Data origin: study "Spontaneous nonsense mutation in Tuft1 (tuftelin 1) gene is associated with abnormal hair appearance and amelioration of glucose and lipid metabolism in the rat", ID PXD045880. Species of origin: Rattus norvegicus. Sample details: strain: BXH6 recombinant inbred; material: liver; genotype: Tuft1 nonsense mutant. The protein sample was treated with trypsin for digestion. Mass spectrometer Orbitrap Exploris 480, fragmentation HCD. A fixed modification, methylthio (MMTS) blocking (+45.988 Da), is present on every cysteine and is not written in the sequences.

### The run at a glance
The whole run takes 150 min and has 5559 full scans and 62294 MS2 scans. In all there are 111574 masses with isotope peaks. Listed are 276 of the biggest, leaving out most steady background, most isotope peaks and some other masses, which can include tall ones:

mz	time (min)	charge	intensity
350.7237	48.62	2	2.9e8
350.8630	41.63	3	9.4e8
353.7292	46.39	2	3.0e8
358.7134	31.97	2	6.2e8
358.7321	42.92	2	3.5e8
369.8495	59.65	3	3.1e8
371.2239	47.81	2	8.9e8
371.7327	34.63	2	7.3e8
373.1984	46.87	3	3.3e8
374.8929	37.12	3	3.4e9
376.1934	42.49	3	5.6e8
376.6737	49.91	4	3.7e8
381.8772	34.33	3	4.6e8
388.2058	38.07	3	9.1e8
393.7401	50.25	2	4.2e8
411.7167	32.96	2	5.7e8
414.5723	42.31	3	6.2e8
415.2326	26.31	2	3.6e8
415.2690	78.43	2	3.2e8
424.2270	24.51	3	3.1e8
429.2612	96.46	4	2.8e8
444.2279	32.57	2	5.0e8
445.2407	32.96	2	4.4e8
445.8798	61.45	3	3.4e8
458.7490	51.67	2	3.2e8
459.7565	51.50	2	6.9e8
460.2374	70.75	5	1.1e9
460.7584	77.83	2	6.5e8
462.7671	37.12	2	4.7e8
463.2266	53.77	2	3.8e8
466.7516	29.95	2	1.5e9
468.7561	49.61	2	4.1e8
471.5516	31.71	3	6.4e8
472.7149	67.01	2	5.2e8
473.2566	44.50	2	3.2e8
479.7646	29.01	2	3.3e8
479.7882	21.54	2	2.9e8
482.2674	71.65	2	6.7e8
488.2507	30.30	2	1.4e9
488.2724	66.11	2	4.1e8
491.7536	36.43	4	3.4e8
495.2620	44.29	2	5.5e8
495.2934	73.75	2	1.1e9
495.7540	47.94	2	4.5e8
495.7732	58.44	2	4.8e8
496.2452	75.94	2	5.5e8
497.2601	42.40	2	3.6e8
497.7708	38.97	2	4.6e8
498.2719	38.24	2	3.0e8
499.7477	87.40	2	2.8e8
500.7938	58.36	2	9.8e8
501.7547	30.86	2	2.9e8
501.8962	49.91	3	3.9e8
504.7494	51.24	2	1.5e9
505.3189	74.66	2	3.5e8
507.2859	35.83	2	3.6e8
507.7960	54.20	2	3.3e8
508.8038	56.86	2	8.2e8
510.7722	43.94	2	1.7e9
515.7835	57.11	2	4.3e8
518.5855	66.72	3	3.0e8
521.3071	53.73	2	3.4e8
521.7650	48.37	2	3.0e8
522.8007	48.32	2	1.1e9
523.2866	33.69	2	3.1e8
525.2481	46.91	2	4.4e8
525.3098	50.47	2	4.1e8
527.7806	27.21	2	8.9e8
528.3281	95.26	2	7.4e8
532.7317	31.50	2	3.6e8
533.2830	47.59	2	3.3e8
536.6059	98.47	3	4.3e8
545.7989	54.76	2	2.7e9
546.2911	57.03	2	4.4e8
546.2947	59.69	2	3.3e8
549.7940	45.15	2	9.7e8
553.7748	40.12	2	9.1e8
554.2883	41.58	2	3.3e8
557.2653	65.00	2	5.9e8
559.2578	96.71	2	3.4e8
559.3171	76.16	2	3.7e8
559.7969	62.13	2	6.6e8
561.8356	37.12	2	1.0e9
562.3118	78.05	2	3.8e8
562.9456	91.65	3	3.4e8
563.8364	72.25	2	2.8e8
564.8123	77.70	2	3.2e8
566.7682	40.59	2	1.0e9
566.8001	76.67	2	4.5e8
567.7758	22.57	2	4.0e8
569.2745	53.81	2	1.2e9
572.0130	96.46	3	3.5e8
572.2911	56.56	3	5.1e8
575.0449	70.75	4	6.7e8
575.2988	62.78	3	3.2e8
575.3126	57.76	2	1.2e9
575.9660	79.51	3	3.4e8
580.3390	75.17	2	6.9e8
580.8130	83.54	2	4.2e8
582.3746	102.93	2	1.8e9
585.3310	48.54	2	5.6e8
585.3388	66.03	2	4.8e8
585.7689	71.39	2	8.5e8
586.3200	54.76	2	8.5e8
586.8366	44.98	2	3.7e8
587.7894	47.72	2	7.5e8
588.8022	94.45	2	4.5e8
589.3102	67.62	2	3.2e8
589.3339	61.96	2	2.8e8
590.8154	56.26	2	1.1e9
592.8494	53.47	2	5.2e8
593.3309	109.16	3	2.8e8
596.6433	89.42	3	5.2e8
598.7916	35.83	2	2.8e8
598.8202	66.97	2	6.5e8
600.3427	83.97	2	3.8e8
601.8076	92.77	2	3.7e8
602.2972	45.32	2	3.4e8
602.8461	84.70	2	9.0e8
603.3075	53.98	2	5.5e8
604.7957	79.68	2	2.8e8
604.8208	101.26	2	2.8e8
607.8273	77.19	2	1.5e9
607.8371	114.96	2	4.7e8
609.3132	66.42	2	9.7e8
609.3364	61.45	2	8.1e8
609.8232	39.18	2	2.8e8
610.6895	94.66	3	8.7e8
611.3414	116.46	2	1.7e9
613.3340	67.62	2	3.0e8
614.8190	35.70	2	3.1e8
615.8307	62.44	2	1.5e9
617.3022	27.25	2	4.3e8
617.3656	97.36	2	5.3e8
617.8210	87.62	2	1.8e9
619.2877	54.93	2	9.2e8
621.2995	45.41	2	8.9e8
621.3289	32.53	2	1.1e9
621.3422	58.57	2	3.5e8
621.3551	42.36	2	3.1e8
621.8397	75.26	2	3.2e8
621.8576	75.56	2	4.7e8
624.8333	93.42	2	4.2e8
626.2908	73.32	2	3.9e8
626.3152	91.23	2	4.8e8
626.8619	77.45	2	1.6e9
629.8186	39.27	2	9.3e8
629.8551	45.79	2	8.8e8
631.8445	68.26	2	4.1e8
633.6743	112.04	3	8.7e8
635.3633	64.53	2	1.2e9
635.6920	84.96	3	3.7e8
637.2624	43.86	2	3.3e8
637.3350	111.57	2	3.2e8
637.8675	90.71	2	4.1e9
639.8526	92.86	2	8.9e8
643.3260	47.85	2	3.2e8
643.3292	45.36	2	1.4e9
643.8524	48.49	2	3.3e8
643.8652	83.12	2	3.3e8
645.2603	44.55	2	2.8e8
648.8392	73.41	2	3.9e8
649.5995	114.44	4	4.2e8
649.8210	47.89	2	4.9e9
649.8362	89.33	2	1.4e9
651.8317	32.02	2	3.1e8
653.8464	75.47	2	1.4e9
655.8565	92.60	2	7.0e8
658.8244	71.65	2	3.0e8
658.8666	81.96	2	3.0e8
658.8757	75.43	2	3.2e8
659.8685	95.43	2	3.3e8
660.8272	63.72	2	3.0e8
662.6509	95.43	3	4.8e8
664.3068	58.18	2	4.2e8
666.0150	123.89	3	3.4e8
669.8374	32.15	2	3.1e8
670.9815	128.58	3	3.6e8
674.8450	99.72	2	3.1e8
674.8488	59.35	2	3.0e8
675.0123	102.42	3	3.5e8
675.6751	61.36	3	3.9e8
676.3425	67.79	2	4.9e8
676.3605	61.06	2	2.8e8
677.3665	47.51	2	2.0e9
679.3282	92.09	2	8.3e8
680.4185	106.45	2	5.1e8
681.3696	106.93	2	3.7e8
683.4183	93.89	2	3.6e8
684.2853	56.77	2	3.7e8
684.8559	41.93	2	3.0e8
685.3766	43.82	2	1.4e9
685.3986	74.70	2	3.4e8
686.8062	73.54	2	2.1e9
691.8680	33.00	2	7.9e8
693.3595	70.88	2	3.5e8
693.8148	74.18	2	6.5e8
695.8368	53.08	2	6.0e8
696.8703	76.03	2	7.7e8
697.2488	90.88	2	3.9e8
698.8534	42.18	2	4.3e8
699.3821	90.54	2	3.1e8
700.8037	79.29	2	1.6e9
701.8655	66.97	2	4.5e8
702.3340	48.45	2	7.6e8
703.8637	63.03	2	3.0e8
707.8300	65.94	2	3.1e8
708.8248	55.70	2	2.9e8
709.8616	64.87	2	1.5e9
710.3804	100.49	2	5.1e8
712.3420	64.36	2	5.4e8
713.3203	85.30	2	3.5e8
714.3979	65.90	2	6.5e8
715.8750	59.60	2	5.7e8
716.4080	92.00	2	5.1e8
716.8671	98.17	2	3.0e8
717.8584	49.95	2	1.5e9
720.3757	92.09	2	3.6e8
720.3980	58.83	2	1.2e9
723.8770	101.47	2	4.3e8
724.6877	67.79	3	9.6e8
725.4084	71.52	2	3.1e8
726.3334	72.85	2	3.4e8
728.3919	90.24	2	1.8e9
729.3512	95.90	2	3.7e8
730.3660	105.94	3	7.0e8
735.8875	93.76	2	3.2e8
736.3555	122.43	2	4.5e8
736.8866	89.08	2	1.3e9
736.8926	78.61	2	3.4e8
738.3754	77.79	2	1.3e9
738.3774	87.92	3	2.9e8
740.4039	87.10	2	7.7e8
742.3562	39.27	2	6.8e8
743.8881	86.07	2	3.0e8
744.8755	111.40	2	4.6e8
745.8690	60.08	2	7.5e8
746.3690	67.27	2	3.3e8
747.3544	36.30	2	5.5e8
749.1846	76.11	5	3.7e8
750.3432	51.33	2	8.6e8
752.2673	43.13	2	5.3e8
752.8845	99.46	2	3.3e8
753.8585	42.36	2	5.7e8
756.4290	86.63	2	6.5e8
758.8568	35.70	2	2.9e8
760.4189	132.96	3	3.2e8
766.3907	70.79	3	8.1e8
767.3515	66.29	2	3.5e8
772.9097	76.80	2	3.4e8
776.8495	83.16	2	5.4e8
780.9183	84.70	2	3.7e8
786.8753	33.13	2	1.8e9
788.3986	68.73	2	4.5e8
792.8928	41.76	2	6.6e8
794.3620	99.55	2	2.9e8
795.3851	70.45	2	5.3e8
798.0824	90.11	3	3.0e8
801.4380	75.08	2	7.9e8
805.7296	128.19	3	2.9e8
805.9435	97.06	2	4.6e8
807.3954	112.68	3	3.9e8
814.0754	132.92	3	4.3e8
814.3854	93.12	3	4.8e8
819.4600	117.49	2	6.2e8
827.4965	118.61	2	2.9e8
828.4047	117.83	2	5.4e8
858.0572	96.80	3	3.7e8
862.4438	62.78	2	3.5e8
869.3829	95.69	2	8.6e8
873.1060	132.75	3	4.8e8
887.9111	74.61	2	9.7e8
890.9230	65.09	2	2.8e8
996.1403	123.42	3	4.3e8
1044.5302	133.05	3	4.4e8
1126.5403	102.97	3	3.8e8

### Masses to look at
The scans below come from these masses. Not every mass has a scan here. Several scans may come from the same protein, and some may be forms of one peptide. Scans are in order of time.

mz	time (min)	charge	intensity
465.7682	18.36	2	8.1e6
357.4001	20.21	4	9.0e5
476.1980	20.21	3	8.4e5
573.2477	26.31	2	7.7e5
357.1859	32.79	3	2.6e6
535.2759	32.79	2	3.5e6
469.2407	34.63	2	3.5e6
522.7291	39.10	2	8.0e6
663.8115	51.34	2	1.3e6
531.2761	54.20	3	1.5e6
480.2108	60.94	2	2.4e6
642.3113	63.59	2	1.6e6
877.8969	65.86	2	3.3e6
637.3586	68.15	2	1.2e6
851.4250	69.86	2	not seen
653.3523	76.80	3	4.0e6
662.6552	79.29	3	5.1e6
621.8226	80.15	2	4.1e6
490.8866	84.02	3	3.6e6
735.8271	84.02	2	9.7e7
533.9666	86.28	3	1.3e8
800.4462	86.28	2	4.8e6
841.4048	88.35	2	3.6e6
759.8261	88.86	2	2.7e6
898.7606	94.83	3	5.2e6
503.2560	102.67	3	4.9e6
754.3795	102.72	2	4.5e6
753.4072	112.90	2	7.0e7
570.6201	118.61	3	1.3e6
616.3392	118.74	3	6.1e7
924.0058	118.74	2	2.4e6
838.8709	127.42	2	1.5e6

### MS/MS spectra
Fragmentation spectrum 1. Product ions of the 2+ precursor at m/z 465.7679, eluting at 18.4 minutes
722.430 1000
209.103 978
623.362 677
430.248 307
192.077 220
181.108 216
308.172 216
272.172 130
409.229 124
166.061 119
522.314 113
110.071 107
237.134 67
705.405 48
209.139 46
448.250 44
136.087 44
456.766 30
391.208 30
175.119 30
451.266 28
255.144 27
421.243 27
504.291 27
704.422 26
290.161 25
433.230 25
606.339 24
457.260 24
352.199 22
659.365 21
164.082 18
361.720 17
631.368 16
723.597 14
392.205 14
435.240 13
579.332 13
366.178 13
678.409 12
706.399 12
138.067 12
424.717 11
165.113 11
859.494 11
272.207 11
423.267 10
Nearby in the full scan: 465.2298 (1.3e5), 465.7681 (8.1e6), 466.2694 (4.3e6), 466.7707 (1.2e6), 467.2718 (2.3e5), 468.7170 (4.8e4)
Peaks accounted for:
y6: 722.430
b2: 209.103
y5: 623.362
y7^2+: 430.248
a2: 181.108
b3: 308.172
y2: 272.172
y3: 409.229
immonium H: 110.071
int(HV): 237.134
y6-17: 705.405
int(HV-28): 209.139
parent-18^2+: 456.766
b4-18: 391.208
y1: 175.119
int(HVTL): 451.266
y2-17: 255.144
y7-18^2+: 421.243
b5-18: 504.291
y6-18: 704.422
b3-18: 290.161
y5-17: 606.339
int(TLH): 352.199
b6: 659.365
y6^2+: 361.720
a6: 631.368
y3-17: 392.205
y7: 859.494
Call: AHVTLHPR
ID confidence: 0.99

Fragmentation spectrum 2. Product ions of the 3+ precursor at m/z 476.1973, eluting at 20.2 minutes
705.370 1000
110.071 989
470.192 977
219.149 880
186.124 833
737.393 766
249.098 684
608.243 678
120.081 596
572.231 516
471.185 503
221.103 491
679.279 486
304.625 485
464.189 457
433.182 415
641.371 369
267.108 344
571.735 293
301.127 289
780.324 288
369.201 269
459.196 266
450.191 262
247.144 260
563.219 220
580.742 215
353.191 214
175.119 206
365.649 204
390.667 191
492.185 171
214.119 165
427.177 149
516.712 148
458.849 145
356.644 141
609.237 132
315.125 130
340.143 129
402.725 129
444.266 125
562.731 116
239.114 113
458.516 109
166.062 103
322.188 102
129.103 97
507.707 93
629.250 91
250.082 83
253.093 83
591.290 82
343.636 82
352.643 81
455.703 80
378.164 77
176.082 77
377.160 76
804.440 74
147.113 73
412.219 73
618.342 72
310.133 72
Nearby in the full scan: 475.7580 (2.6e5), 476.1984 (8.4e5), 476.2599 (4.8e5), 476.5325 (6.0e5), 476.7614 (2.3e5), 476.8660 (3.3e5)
Peaks accounted for:
immonium H: 110.071
parent-18^3+: 470.192
b2-18: 249.098
y4: 608.243
immonium F: 120.081
y9-17^2+: 572.231
y3: 471.185
y5: 679.279
y4^2+: 304.625
y10^3+: 433.182
b2: 267.108
y9-18^2+: 571.735
y6: 780.324
y7^2+: 459.196
y7-18^2+: 450.191
y9^2+: 580.742
y1: 175.119
b6-18^2+: 365.649
y6^2+: 390.667
b4-18: 492.185
y8^2+: 516.712
b5-18^2+: 315.125
y5^2+: 340.143
a2: 239.114
y2: 322.188
y8-18^2+: 507.707
int(DH): 253.093
b3-18: 377.160
Call: EHQDHTAHCFR
ID confidence: 0.99

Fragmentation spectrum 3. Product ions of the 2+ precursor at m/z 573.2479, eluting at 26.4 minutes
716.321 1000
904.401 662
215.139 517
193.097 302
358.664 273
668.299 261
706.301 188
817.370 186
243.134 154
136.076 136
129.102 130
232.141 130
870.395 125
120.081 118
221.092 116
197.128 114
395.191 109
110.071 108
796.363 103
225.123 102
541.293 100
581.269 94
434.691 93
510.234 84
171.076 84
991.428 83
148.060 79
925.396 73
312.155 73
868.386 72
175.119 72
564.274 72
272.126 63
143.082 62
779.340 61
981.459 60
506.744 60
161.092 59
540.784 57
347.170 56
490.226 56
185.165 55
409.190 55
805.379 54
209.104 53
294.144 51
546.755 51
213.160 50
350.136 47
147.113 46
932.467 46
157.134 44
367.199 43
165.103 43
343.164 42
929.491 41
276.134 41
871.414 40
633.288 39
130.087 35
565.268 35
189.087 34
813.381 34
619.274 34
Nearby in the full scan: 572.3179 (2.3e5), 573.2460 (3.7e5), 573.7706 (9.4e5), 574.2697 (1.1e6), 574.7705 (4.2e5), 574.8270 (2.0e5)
Peaks accounted for:
a2: 193.097
y6: 668.299
immonium Y: 136.076
y2: 232.141
b2: 221.092
y7: 796.363
y5: 581.269
y4: 510.234
y8: 925.396
y1: 175.119
y7-17: 779.340
y3: 347.170
b3: 350.136
Call: GYEQSAYDGR
ID confidence: 0.99
Looks chimeric with: ELSTPERGEE (2+), giving y1 148.060, b2 243.134, y4 490.226, y5 619.274, y6 716.321, y7 817.370, y8 904.401

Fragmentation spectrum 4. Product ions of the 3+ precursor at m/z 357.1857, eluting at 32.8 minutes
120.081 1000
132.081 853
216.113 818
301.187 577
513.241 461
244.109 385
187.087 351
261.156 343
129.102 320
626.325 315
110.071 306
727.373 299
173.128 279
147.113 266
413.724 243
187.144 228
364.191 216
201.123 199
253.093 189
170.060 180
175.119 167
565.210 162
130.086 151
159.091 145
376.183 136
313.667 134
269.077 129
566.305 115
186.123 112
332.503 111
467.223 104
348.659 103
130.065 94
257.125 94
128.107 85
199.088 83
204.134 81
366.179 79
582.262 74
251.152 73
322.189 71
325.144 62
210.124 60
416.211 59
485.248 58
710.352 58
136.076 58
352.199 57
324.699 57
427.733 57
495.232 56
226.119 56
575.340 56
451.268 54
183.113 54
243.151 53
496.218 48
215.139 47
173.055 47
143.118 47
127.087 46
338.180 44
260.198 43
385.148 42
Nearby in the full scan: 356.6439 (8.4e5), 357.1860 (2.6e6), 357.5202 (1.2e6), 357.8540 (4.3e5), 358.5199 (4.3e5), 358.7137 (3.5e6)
Peaks accounted for:
a2: 216.113
y4: 513.241
b2: 244.109
y2: 261.156
y1-18: 129.102
y5: 626.325
immonium H: 110.071
y6: 727.373
y1: 147.113
y7^2+: 413.724
y6^2+: 364.191
y1-17: 130.086
immonium W: 159.091
y3: 376.183
y5^2+: 313.667
int(TIHD): 467.223
y4^2+: 257.125
int(IHD): 366.179
y6-17: 710.352
int(TIH): 352.199
y4-18: 495.232
int(VTIH): 451.268
y4-17: 496.218
y8^3+: 338.180
Call: GWVTIHDNK
ID confidence: 0.99

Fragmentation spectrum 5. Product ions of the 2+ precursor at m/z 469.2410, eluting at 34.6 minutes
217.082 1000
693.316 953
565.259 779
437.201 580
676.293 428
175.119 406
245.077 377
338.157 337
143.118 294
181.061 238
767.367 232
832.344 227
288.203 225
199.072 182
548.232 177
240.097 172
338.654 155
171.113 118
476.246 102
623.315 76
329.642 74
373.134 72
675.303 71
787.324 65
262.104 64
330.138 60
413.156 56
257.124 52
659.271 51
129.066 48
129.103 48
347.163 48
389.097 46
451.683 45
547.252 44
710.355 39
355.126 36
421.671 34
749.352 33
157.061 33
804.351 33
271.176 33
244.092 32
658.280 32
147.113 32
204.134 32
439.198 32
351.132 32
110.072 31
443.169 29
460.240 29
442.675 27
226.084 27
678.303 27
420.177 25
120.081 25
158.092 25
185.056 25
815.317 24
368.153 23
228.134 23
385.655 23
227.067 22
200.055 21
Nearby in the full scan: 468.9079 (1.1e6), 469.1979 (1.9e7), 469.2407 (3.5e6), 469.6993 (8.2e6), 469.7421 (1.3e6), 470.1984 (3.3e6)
Peaks accounted for:
y8-17: 693.316
a2: 143.118
y9: 767.367
b2: 171.113
y6: 476.246
y7: 623.315
y1-18: 129.103
y8-17^2+: 347.163
y9-18: 749.352
y1: 147.113
y2: 204.134
parent-18^2+: 460.240
immonium F: 120.081
b3: 228.134
Call: GLGSFGGGTGK
ID confidence: 0.99

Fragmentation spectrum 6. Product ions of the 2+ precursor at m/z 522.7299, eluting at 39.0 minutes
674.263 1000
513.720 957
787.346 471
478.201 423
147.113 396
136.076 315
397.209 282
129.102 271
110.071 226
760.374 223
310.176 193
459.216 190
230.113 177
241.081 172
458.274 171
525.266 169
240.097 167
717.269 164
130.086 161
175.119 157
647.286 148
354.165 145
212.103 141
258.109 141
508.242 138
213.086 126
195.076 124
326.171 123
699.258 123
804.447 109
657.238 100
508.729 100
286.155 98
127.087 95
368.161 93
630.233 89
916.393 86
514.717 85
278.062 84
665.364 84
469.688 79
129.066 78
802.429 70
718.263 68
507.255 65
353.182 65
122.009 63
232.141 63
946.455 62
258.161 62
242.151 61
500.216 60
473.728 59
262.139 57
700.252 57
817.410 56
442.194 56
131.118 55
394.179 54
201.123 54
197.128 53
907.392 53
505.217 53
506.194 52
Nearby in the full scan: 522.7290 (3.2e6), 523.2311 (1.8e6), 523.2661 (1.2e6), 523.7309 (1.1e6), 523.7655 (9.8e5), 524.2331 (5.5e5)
Peaks accounted for:
y5: 674.263
parent-18^2+: 513.720
y6: 787.346
y1: 147.113
immonium Y: 136.076
y3: 397.209
y1-18: 129.102
y2: 310.176
a2: 230.113
b2-17: 241.081
y4: 525.266
b2-18: 240.097
b6-18: 717.269
y1-17: 130.086
b3-17: 354.165
b2: 258.109
y4-17: 508.242
y5-17: 657.238
b5-18: 630.233
y7: 916.393
int(CQ): 278.062
y4-18: 507.255
b3-18: 353.182
y6^2+: 394.179
Call: QEICQSYK
ID confidence: 0.99

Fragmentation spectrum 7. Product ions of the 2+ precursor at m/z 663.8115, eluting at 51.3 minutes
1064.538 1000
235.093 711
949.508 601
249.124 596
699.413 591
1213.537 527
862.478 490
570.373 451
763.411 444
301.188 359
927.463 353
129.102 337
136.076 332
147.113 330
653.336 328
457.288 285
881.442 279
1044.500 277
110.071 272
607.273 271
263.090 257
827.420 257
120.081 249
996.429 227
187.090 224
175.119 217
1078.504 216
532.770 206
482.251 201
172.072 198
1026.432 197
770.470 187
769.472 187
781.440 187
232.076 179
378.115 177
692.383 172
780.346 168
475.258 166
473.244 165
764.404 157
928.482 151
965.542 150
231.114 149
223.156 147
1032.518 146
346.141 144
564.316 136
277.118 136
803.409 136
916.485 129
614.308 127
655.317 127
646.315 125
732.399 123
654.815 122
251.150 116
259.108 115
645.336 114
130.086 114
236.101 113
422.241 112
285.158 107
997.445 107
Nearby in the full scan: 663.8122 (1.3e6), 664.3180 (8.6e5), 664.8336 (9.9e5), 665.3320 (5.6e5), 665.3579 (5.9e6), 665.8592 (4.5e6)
Peaks accounted for:
y9: 1064.538
a2: 235.093
y8: 949.508
y6: 699.413
y10: 1213.537
y7: 862.478
y5: 570.373
y3: 301.188
y1-18: 129.102
immonium Y: 136.076
y1: 147.113
y4: 457.288
y10^2+: 607.273
b2: 263.090
y9^2+: 532.770
b8: 1026.432
b3: 378.115
y8^2+: 475.258
parent-18^2+ isotope: 655.317
parent-18^2+: 654.815
y1-17: 130.086
Call: LCDSYEIRPGK
ID confidence: 0.99

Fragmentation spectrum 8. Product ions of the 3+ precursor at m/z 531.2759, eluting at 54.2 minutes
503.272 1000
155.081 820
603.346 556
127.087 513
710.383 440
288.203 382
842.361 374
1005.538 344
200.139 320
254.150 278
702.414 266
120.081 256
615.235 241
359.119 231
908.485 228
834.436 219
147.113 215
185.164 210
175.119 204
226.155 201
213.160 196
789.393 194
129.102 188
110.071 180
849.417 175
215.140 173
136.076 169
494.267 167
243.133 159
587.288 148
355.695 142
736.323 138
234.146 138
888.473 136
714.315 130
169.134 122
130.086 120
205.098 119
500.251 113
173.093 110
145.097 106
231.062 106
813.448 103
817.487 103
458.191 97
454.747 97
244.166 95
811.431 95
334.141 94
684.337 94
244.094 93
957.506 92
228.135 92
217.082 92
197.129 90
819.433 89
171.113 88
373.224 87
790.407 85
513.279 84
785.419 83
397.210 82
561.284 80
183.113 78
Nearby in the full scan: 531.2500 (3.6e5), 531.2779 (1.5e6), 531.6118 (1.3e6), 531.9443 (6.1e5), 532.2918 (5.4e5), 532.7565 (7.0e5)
Peaks accounted for:
y9^2+: 503.272
b2: 155.081
a2: 127.087
y6: 710.383
y9: 1005.538
b3: 254.150
immonium F: 120.081
y8: 908.485
y1: 147.113
a3: 226.155
y1-18: 129.102
immonium H: 110.071
y9-18^2+: 494.267
b6: 587.288
y6^2+: 355.695
y2: 234.146
int(PV-28): 169.134
y1-17: 130.086
int(FG): 205.098
y4: 500.251
y3-18^2+: 173.093
y8^2+: 454.747
y7: 811.431
int(FGE): 334.141
b7: 684.337
int(ES): 217.082
int(PV): 197.129
y7-18^2+: 397.210
Call: GPVFGEPPTPLHESK
ID confidence: 0.99

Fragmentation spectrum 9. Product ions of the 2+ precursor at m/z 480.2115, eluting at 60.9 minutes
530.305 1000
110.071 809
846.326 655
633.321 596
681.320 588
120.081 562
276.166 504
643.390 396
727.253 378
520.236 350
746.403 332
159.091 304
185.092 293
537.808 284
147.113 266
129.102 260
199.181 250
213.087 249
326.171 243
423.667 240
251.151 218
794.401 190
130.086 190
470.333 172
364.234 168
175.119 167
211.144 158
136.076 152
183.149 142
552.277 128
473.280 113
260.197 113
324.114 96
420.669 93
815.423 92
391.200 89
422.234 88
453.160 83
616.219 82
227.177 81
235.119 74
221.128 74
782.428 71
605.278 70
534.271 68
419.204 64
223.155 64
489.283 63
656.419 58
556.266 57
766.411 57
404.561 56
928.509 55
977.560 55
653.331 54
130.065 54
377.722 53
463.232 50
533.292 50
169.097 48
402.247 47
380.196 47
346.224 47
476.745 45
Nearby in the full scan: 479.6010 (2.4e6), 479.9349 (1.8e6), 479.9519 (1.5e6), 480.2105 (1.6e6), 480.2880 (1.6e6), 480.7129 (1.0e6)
Peaks accounted for:
y6: 846.326
immonium F: 120.081
y6^2+: 423.667
y1: 175.119
y2: 324.114
a3: 380.196
Call: LFM[Oxidation]EVCR
ID confidence: 0.85

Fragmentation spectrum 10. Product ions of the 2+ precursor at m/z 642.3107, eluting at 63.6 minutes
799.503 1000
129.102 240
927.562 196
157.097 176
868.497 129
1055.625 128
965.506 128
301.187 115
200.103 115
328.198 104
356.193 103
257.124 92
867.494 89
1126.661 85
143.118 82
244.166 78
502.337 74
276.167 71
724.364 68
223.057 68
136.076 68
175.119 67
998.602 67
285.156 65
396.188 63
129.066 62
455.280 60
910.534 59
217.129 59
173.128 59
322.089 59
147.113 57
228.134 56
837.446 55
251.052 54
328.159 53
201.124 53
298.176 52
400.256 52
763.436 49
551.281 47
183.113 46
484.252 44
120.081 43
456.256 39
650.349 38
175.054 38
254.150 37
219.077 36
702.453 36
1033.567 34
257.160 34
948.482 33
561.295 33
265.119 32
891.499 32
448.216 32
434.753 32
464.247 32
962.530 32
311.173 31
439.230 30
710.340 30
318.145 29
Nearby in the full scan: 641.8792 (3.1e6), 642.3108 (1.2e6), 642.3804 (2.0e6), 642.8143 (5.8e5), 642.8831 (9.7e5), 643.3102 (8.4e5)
Peaks accounted for:
y1-18: 129.102
y3: 301.187
a2: 223.057
immonium Y: 136.076
b3: 322.089
y1: 147.113
b2: 251.052
y7: 763.436
y5: 551.281
y6: 650.349
y10: 1033.567
y8: 891.499
y4: 464.247
y9: 962.530
Call: TCAAQLVSYPGK
ID confidence: 0.90

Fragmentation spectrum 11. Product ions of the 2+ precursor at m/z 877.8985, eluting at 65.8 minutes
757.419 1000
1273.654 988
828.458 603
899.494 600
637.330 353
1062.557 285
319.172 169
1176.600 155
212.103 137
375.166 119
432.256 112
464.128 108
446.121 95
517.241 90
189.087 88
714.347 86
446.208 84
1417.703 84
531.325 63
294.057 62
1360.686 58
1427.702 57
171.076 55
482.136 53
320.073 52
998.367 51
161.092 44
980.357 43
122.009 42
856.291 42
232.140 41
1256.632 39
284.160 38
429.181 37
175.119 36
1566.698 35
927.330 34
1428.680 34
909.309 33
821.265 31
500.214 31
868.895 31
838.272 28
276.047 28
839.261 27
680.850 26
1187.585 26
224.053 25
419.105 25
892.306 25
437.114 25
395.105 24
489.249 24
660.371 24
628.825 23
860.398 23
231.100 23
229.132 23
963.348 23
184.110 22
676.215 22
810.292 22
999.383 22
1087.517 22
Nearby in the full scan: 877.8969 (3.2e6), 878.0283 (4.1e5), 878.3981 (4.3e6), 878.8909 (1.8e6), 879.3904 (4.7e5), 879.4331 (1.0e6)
Peaks accounted for:
y7: 757.419
y12: 1273.654
y8: 828.458
y9: 899.494
y12^2+: 637.330
y10: 1062.557
y3: 319.172
y11: 1176.600
int(PN): 212.103
int(PNY): 375.166
y4: 432.256
b5-18: 464.128
int(PNYAA): 517.241
b2: 189.087
y14: 1417.703
y5: 531.325
int(SCG): 294.057
y13: 1360.686
b2-18: 171.076
b5: 482.136
b3-18: 320.073
b10: 998.367
a2: 161.092
b10-18: 980.357
b8: 856.291
y2: 232.140
y12-17: 1256.632
y1: 175.119
y15: 1566.698
b9: 927.330
parent-18^2+: 868.895
int(SCG-18): 276.047
y13^2+: 680.850
b4: 395.105
y6: 660.371
Call: TSCGSPNYAAPEVISGR
ID confidence: 0.99

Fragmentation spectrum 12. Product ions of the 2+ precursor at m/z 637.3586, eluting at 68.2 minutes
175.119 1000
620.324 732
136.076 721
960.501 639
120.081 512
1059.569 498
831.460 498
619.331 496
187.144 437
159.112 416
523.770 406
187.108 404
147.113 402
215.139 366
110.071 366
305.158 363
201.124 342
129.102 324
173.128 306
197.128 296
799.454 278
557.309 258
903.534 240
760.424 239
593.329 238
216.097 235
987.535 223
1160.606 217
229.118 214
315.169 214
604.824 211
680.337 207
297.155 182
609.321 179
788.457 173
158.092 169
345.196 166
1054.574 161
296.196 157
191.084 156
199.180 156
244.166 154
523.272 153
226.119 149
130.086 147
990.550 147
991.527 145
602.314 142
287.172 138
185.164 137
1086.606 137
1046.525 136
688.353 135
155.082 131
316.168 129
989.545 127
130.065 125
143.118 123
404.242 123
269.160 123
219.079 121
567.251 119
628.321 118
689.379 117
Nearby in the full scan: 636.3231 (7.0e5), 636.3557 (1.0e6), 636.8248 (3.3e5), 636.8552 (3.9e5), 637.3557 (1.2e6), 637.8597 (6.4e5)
Peaks accounted for:
y9: 960.501
y10: 1059.569
y8: 831.460
a2: 187.144
y1: 147.113
b2: 215.139
y1-18: 129.102
b2-18: 197.128
y7: 760.424
y11: 1160.606
b3-18: 296.196
y1-17: 130.086
Call: ITVEADLQGLSK
ID confidence: 0.99

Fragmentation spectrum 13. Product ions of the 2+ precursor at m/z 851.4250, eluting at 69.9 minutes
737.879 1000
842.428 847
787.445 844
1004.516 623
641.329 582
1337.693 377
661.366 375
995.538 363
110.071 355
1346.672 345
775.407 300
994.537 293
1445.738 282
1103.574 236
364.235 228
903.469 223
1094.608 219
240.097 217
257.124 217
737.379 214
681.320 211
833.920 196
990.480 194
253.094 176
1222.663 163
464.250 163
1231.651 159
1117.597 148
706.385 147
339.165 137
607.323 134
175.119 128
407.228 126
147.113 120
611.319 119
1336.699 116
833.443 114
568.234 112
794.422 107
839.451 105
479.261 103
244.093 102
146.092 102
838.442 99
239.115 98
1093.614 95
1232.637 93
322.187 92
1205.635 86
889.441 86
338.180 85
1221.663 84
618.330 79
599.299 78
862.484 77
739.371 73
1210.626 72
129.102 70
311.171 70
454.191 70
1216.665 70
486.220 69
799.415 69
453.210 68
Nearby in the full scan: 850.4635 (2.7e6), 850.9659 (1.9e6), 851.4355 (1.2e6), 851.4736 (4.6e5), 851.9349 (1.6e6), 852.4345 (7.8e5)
Peaks accounted for:
parent-18^2+: 842.428
y8: 1004.516
y5: 661.366
y11: 1346.672
y6: 775.407
y12: 1445.738
y7: 903.469
b2-17: 240.097
b2: 257.124
b6-17: 681.320
y10: 1231.651
y9: 1117.597
b3-17: 339.165
y10-18^2+: 607.323
y1: 175.119
b5-17: 568.234
b2-18: 239.115
y2: 322.187
b3-18: 338.180
b4-17: 454.191
b4-18: 453.210
Call: QQVDNLTQNPELFR
ID confidence: 0.90
Looks chimeric with: LLHDQVGVVQFGPYK (2+), giving y1 147.113, b3 364.235, y3 407.228, y4 464.250, b4 479.261, y5 611.319, b6 706.385, y7 838.442, b8 862.484, y9 994.537, y11 1221.663, y12 1336.699

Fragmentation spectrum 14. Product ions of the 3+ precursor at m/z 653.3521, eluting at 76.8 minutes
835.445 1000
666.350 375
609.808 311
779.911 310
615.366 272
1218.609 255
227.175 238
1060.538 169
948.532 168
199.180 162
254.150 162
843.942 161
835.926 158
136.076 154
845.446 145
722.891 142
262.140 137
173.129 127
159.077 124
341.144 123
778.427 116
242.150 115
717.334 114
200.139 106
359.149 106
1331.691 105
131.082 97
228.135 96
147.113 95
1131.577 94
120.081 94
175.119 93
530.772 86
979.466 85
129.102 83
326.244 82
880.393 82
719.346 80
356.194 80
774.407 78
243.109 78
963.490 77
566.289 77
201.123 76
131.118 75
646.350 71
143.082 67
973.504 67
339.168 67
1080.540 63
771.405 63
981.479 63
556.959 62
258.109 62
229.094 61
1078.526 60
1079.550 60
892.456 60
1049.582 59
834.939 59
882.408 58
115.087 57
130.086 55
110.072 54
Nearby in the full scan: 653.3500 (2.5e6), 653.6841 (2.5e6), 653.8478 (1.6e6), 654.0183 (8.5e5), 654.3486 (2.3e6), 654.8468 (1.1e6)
Peaks accounted for:
y12^2+: 666.350
y11^2+: 609.808
y14^2+: 779.911
y11: 1218.609
int(LL): 227.175
y9: 1060.538
int(LL-28): 199.180
b3-18: 254.150
y15^2+: 843.942
y7: 845.446
y13^2+: 722.891
y2: 262.140
int(SL-28): 173.129
b2: 159.077
int(LQ): 242.150
int(NL-28): 200.139
y12: 1331.691
a2: 131.082
int(NL): 228.135
y1: 147.113
y10: 1131.577
y9^2+: 530.772
y1-18: 129.102
int(LQN): 356.194
y6: 774.407
int(QN): 243.109
y10^2+: 566.289
int(SL): 201.123
y5: 646.350
y8: 973.504
y14-17^2+: 771.405
y15-18^2+: 834.939
y1-17: 130.086
Call: ASLQNLLSASQAQLRDDK
ID confidence: 0.99

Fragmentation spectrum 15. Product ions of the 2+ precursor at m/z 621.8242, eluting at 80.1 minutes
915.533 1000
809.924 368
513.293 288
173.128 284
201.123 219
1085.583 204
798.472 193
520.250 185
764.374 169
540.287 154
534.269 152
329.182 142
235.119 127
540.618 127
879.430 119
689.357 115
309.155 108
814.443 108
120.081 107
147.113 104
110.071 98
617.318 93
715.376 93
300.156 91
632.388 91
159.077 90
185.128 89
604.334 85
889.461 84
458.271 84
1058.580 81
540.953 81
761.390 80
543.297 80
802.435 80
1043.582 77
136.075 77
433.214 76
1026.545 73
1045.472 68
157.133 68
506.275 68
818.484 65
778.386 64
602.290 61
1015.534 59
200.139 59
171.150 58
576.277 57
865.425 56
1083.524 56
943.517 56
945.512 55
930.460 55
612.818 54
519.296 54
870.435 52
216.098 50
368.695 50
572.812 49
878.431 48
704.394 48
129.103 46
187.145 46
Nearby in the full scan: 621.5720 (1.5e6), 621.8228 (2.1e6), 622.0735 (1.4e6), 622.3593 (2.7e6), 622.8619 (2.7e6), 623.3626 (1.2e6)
Peaks accounted for:
y6: 814.443
y5: 715.376
b3: 300.156
a2: 159.077
immonium Y: 136.075
y4: 602.290
parent-18^2+: 612.818
Call: ADLEVLTYYR
ID confidence: 0.90

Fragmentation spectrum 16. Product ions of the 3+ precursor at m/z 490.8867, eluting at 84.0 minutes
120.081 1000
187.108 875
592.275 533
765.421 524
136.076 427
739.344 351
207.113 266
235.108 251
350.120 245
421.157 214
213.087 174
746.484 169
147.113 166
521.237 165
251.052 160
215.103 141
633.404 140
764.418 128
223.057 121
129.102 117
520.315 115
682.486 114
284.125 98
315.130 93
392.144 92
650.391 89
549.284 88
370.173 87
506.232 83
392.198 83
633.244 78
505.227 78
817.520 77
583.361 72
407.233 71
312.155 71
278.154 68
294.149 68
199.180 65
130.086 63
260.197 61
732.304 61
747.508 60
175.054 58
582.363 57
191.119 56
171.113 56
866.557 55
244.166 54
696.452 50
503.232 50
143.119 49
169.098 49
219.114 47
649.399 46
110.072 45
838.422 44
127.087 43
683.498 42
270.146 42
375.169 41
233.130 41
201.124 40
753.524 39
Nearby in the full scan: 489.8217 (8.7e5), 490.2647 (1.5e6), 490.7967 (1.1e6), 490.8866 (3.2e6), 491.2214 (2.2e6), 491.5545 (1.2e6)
Peaks accounted for:
immonium F: 120.081
y5: 592.275
y6: 739.344
b3: 350.120
b4: 421.157
y1: 147.113
y4: 521.237
b2: 251.052
a2: 223.057
y1-18: 129.102
int(APD): 284.125
int(AEN): 315.130
y6^2+: 370.173
y3: 392.198
int(PDV): 312.155
y2: 278.154
y1-17: 130.086
b7: 732.304
y4-18: 503.232
y3-17: 375.169
Call: TCVAPDVFAENMK
ID confidence: 0.99
Looks chimeric with: YALLLLM[Oxidation]K (2+), giving b2 235.108, y2 294.149, y3 407.233, y4 520.315, y5 633.404, y6 746.484, y7 817.520

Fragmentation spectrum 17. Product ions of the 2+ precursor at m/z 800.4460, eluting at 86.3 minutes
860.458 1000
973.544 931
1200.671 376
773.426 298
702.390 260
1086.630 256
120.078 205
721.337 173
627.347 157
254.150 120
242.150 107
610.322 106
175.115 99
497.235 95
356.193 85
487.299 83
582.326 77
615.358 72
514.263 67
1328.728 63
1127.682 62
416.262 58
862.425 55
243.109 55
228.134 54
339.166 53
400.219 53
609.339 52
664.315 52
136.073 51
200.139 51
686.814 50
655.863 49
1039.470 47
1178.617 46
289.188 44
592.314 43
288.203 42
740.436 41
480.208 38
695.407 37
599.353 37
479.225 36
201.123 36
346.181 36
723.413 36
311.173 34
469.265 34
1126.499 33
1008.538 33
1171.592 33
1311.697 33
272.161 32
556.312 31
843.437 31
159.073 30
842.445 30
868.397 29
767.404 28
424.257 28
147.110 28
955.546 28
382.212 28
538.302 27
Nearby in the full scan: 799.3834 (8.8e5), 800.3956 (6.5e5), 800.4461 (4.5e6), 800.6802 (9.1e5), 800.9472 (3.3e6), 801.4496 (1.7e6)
Against scan 14, the neutral mass is about 358.16 Da lighter. Shifted by that mass: scan 14's y7 to 487.299 (y4 here), y8 to 615.358 (y5 here), y9 to 702.390 (y6 here), y10 to 773.426 (y7 here), y11 to 860.458 (y8 here).
Peaks accounted for:
y8: 860.458
y9: 973.544
y11: 1200.671
y7: 773.426
y6: 702.390
y10: 1086.630
b6: 627.347
b3-18: 254.150
int(LQ): 242.150
b6-17: 610.322
b5-17: 497.235
int(LQN): 356.193
y4: 487.299
y5: 615.358
b5: 514.263
y12: 1328.728
y3: 416.262
int(QN): 243.109
int(NL): 228.134
b4: 400.219
b6-18: 609.339
int(NL-28): 200.139
y12-18^2+: 655.863
y2: 288.203
b7: 740.436
a6: 599.353
int(SL): 201.123
y12-17: 1311.697
b3: 272.161
y8-17: 843.437
y8-18: 842.445
b4-18: 382.212
Call: ASLQNLLSASQAQLR
ID confidence: 0.99

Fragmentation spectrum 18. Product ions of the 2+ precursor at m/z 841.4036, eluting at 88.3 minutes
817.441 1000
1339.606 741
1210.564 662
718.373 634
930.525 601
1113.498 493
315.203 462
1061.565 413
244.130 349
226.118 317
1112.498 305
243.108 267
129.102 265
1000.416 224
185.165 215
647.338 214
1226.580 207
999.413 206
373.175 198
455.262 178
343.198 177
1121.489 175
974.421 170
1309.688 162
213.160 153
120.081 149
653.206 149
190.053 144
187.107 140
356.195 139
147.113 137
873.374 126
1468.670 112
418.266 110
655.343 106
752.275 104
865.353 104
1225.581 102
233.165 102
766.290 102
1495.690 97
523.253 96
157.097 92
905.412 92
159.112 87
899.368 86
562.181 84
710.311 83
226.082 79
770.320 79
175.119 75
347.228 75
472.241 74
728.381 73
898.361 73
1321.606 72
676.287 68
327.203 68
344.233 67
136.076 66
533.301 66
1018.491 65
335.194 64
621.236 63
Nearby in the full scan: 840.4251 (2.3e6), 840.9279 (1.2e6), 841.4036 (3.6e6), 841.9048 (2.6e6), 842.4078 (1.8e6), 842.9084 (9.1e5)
Peaks accounted for:
y8: 817.441
y12: 1339.606
y11: 1210.564
y7: 718.373
y9: 930.525
a4: 315.203
y10: 1061.565
b3: 244.130
b3-18: 226.118
y1-18: 129.102
y6: 647.338
int(SGVE): 373.175
b4: 343.198
b2: 187.107
y1: 147.113
y4: 418.266
b7: 752.275
y14: 1495.690
int(GV): 157.097
a2: 159.112
y3: 347.228
b5: 472.241
y12-18: 1321.606
b6: 621.236
Call: VSGVECMIVANDATVK
ID confidence: 0.99
Looks chimeric with: VINQILTEMDGMSTK (2+), giving b2 213.160, b3 327.203, y3 335.194, b4 455.262, y5 523.253, y8 898.361, y9 999.413, y10 1112.498, y11 1225.581

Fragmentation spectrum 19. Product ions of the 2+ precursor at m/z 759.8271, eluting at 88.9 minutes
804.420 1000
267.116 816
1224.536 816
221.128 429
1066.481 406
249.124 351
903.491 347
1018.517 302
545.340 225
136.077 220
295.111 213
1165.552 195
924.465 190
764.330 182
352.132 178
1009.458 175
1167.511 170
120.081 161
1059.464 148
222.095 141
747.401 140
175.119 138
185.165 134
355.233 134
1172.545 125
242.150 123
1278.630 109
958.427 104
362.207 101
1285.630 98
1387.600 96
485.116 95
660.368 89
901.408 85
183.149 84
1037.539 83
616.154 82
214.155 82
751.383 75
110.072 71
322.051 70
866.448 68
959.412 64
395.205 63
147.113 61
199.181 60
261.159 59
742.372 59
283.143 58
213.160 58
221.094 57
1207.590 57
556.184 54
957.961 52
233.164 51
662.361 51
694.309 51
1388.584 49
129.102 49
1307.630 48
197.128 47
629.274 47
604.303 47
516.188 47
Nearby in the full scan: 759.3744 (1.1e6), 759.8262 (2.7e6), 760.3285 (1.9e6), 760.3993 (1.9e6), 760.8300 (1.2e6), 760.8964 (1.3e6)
Peaks accounted for:
y8: 804.420
a2: 267.116
y12: 1224.536
y9: 903.491
y10: 1018.517
y5: 545.340
immonium Y: 136.077
b2: 295.111
b3: 352.132
y11: 1167.511
y7: 747.401
y1: 175.119
y13: 1387.600
int(YGCD): 485.116
y6: 660.368
b5: 616.154
int(GCD): 322.051
int(YG): 221.094
y13^2+: 694.309
Call: MYGCDVGSDGSLLR
ID confidence: 0.99

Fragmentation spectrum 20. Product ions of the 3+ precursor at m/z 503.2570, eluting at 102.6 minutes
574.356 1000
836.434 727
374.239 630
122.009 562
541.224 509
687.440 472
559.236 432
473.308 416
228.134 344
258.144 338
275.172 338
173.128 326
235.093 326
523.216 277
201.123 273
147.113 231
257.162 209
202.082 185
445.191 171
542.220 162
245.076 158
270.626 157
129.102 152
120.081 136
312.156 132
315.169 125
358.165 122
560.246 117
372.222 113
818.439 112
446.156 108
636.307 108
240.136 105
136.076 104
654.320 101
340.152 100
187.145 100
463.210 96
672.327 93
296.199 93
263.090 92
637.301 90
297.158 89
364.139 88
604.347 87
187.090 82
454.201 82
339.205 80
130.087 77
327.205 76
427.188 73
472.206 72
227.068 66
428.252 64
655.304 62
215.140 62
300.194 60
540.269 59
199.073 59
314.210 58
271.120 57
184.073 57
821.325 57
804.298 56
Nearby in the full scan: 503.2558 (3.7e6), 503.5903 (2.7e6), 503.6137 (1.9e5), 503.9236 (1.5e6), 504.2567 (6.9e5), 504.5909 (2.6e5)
Peaks accounted for:
y5: 574.356
y7: 836.434
y3: 374.239
b5-18: 541.224
y6: 687.440
b5: 559.236
y4: 473.308
int(IN): 228.134
y2-17: 258.144
y2: 275.172
int(SL-28): 173.128
int(LC-28): 235.093
int(SL): 201.123
y1: 147.113
y2-18: 257.162
int(NS): 202.082
b2: 245.076
y1-18: 129.102
int(INS): 315.169
b3: 358.165
b3-18: 340.152
int(LT-28): 187.145
int(LC): 263.090
int(INS-18): 297.158
y1-17: 130.087
int(VVQ): 327.205
b4: 472.206
b2-18: 227.068
int(INSL): 428.252
int(LT): 215.140
int(TVV): 300.194
int(LTV): 314.210
int(NS-18): 184.073
Call: EDINSLCLTVVQK
ID confidence: 0.99

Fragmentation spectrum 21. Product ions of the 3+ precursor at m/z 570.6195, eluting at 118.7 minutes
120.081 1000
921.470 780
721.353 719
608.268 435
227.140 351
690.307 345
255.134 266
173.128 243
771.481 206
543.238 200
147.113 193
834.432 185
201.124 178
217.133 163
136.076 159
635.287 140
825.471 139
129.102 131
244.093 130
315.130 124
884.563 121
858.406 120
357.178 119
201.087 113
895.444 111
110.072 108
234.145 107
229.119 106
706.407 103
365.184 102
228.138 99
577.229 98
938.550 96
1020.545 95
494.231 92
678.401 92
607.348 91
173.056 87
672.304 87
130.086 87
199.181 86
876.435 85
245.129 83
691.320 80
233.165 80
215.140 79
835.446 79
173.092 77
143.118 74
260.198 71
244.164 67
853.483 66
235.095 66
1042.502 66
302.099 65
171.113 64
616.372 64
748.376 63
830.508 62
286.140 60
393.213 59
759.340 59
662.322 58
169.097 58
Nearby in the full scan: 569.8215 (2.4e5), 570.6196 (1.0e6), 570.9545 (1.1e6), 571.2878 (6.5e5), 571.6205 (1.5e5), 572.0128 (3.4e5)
Peaks accounted for:
immonium F: 120.081
y8: 921.470
y6: 721.353
y5: 608.268
b6: 690.307
b5: 543.238
y1: 147.113
y7: 834.432
a2: 201.124
y1-18: 129.102
int(NE): 244.093
int(GEQ): 315.130
b8-18: 858.406
int(LNE): 357.178
y2: 234.145
b2: 229.119
y3: 365.184
y9: 1020.545
y4: 494.231
int(DG): 173.056
b6-18: 672.304
y1-17: 130.086
int(DGE): 302.099
b3: 286.140
Call: LDGEQFVSLLNEMSK
ID confidence: 0.99

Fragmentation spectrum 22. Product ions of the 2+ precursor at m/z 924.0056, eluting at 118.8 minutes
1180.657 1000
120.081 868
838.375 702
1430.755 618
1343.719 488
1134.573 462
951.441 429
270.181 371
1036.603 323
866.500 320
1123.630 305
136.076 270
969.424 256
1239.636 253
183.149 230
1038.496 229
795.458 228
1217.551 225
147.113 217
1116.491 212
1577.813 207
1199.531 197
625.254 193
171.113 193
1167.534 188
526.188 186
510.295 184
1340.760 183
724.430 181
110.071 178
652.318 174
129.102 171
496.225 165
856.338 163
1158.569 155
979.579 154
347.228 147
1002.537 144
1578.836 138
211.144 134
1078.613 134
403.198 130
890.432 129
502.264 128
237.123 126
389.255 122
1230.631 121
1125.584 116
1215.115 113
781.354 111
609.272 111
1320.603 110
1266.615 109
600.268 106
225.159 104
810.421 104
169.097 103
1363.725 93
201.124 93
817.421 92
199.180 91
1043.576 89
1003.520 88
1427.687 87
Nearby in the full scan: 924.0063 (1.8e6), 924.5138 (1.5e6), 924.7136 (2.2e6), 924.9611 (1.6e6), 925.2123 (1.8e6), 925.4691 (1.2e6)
Peaks accounted for:
y12: 1180.657
immonium F: 120.081
y14: 1430.755
y13: 1343.719
b3: 270.181
y10: 1036.603
y8: 866.500
y11: 1123.630
immonium Y: 136.076
y7: 795.458
y1: 147.113
y15: 1577.813
b2: 171.113
y4: 510.295
y6: 724.430
y1-18: 129.102
y9: 979.579
y3: 347.228
int(SL): 201.124
Call: IGVFSYGSGLAATLYSLK
ID confidence: 0.99

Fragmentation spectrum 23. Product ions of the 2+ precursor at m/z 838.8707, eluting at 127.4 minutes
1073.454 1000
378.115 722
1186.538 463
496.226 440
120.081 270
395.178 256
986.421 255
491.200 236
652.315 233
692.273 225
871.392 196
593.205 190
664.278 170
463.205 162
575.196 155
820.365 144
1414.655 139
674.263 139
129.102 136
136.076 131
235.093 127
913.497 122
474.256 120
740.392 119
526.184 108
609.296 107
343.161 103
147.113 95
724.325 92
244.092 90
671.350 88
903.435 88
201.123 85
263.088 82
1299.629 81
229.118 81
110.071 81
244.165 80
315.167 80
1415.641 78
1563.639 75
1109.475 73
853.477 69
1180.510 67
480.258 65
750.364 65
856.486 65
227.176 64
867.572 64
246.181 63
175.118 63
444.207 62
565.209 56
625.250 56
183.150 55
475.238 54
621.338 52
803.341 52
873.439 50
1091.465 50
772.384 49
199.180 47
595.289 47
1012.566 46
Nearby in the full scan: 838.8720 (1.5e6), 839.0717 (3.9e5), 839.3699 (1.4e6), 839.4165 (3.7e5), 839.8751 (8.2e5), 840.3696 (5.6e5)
Peaks accounted for:
y9: 1073.454
b3: 378.115
y10: 1186.538
immonium F: 120.081
y8: 986.421
b4: 491.200
y7: 871.392
a4: 463.205
y12: 1414.655
a2: 235.093
y5: 609.296
y6: 724.325
int(LS): 201.123
b2: 263.088
y11: 1299.629
int(DL): 229.118
y13: 1563.639
y4: 480.258
int(LL): 227.176
y1: 175.118
int(LL-28): 199.180
Call: ICDLLSDFDEFSAR
ID confidence: 0.99

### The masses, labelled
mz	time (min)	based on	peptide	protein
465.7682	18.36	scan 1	AHVTLHPR	RT1-CE7 (or a close relative)
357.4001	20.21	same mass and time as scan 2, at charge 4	EHQDHTAHCFR	Abca8a
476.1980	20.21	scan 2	EHQDHTAHCFR	Abca8a
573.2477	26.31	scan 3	GYEQSAYDGR	RT1-CE7
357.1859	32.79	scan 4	GWVTIHDNK	Abca8a
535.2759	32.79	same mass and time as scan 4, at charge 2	GWVTIHDNK	Abca8a
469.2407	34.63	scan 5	GLGSFGGGTGK	Marco
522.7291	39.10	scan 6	QEICQSYK	Anxa6
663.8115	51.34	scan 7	LCDSYEIRPGK	Hnrnpr
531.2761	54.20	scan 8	GPVFGEPPTPLHESK	Sigirr
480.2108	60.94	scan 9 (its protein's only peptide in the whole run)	LFM[Oxidation]EVCR	Atp11b (rests on one peptide)
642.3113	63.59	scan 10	TCAAQLVSYPGK	Ncbp1
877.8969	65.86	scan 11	TSCGSPNYAAPEVISGR	Prkaa2 (or a close relative)
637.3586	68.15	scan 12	ITVEADLQGLSK	Krt20 (or a close relative)
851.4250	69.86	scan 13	QQVDNLTQNPELFR	Marco
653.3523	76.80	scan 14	ASLQNLLSASQAQLRDDK	Fah
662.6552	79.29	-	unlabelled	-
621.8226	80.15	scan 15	ADLEVLTYYR	Itpr2
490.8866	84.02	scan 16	TCVAPDVFAENMK	Hmgcs1
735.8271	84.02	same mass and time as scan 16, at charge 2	TCVAPDVFAENMK	Hmgcs1
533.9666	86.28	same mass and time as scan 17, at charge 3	ASLQNLLSASQAQLR	Fah
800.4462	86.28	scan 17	ASLQNLLSASQAQLR	Fah
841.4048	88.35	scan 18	VSGVECMIVANDATVK	Mccc2
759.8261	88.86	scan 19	MYGCDVGSDGSLLR	RT1-CE7 (or a close relative)
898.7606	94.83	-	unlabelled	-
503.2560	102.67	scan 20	EDINSLCLTVVQK	Hmgcs1
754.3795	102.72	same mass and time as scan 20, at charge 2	EDINSLCLTVVQK	Hmgcs1
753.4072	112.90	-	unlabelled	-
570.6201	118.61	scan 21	LDGEQFVSLLNEMSK	Abca8a
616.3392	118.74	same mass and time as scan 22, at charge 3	IGVFSYGSGLAATLYSLK	Hmgcs1
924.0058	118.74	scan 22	IGVFSYGSGLAATLYSLK	Hmgcs1
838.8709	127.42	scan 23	ICDLLSDFDEFSAR	Adss1

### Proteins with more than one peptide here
- Scans 1, 3 and 19: 3 peptides of MHC class I protein (RT1-CE7, Q861P9). These scans cover residues 122-145 and 211-218 of its 355 residues. 2 of the peptides could also come from a close relative.
- Scans 2, 4 and 21: 3 peptides of ATP-binding cassette, subfamily A (ABC1), member 8a (Abca8a, D3ZCF8). These scans cover residues 159-169, 544-552 and 821-835 of its 1624 residues.
- Scans 5 and 13: 2 peptides of Similar to Macrophage receptor MARCO (Macrophage receptor with collagenous structure) (Marco, A6K7Z9). These scans cover residues 135-148 and 470-480 of its 519 residues.
- Scans 14 and 17: 2 peptides of Fumarylacetoacetase (Fah, P25093). These scans cover residues 83-100 of its 419 residues.
- Scans 16, 20 and 22: 3 peptides of Hydroxymethylglutaryl-CoA synthase, cytoplasmic (Hmgcs1, P17425). These scans cover residues 63-75, 370-387 and 416-428 of its 520 residues.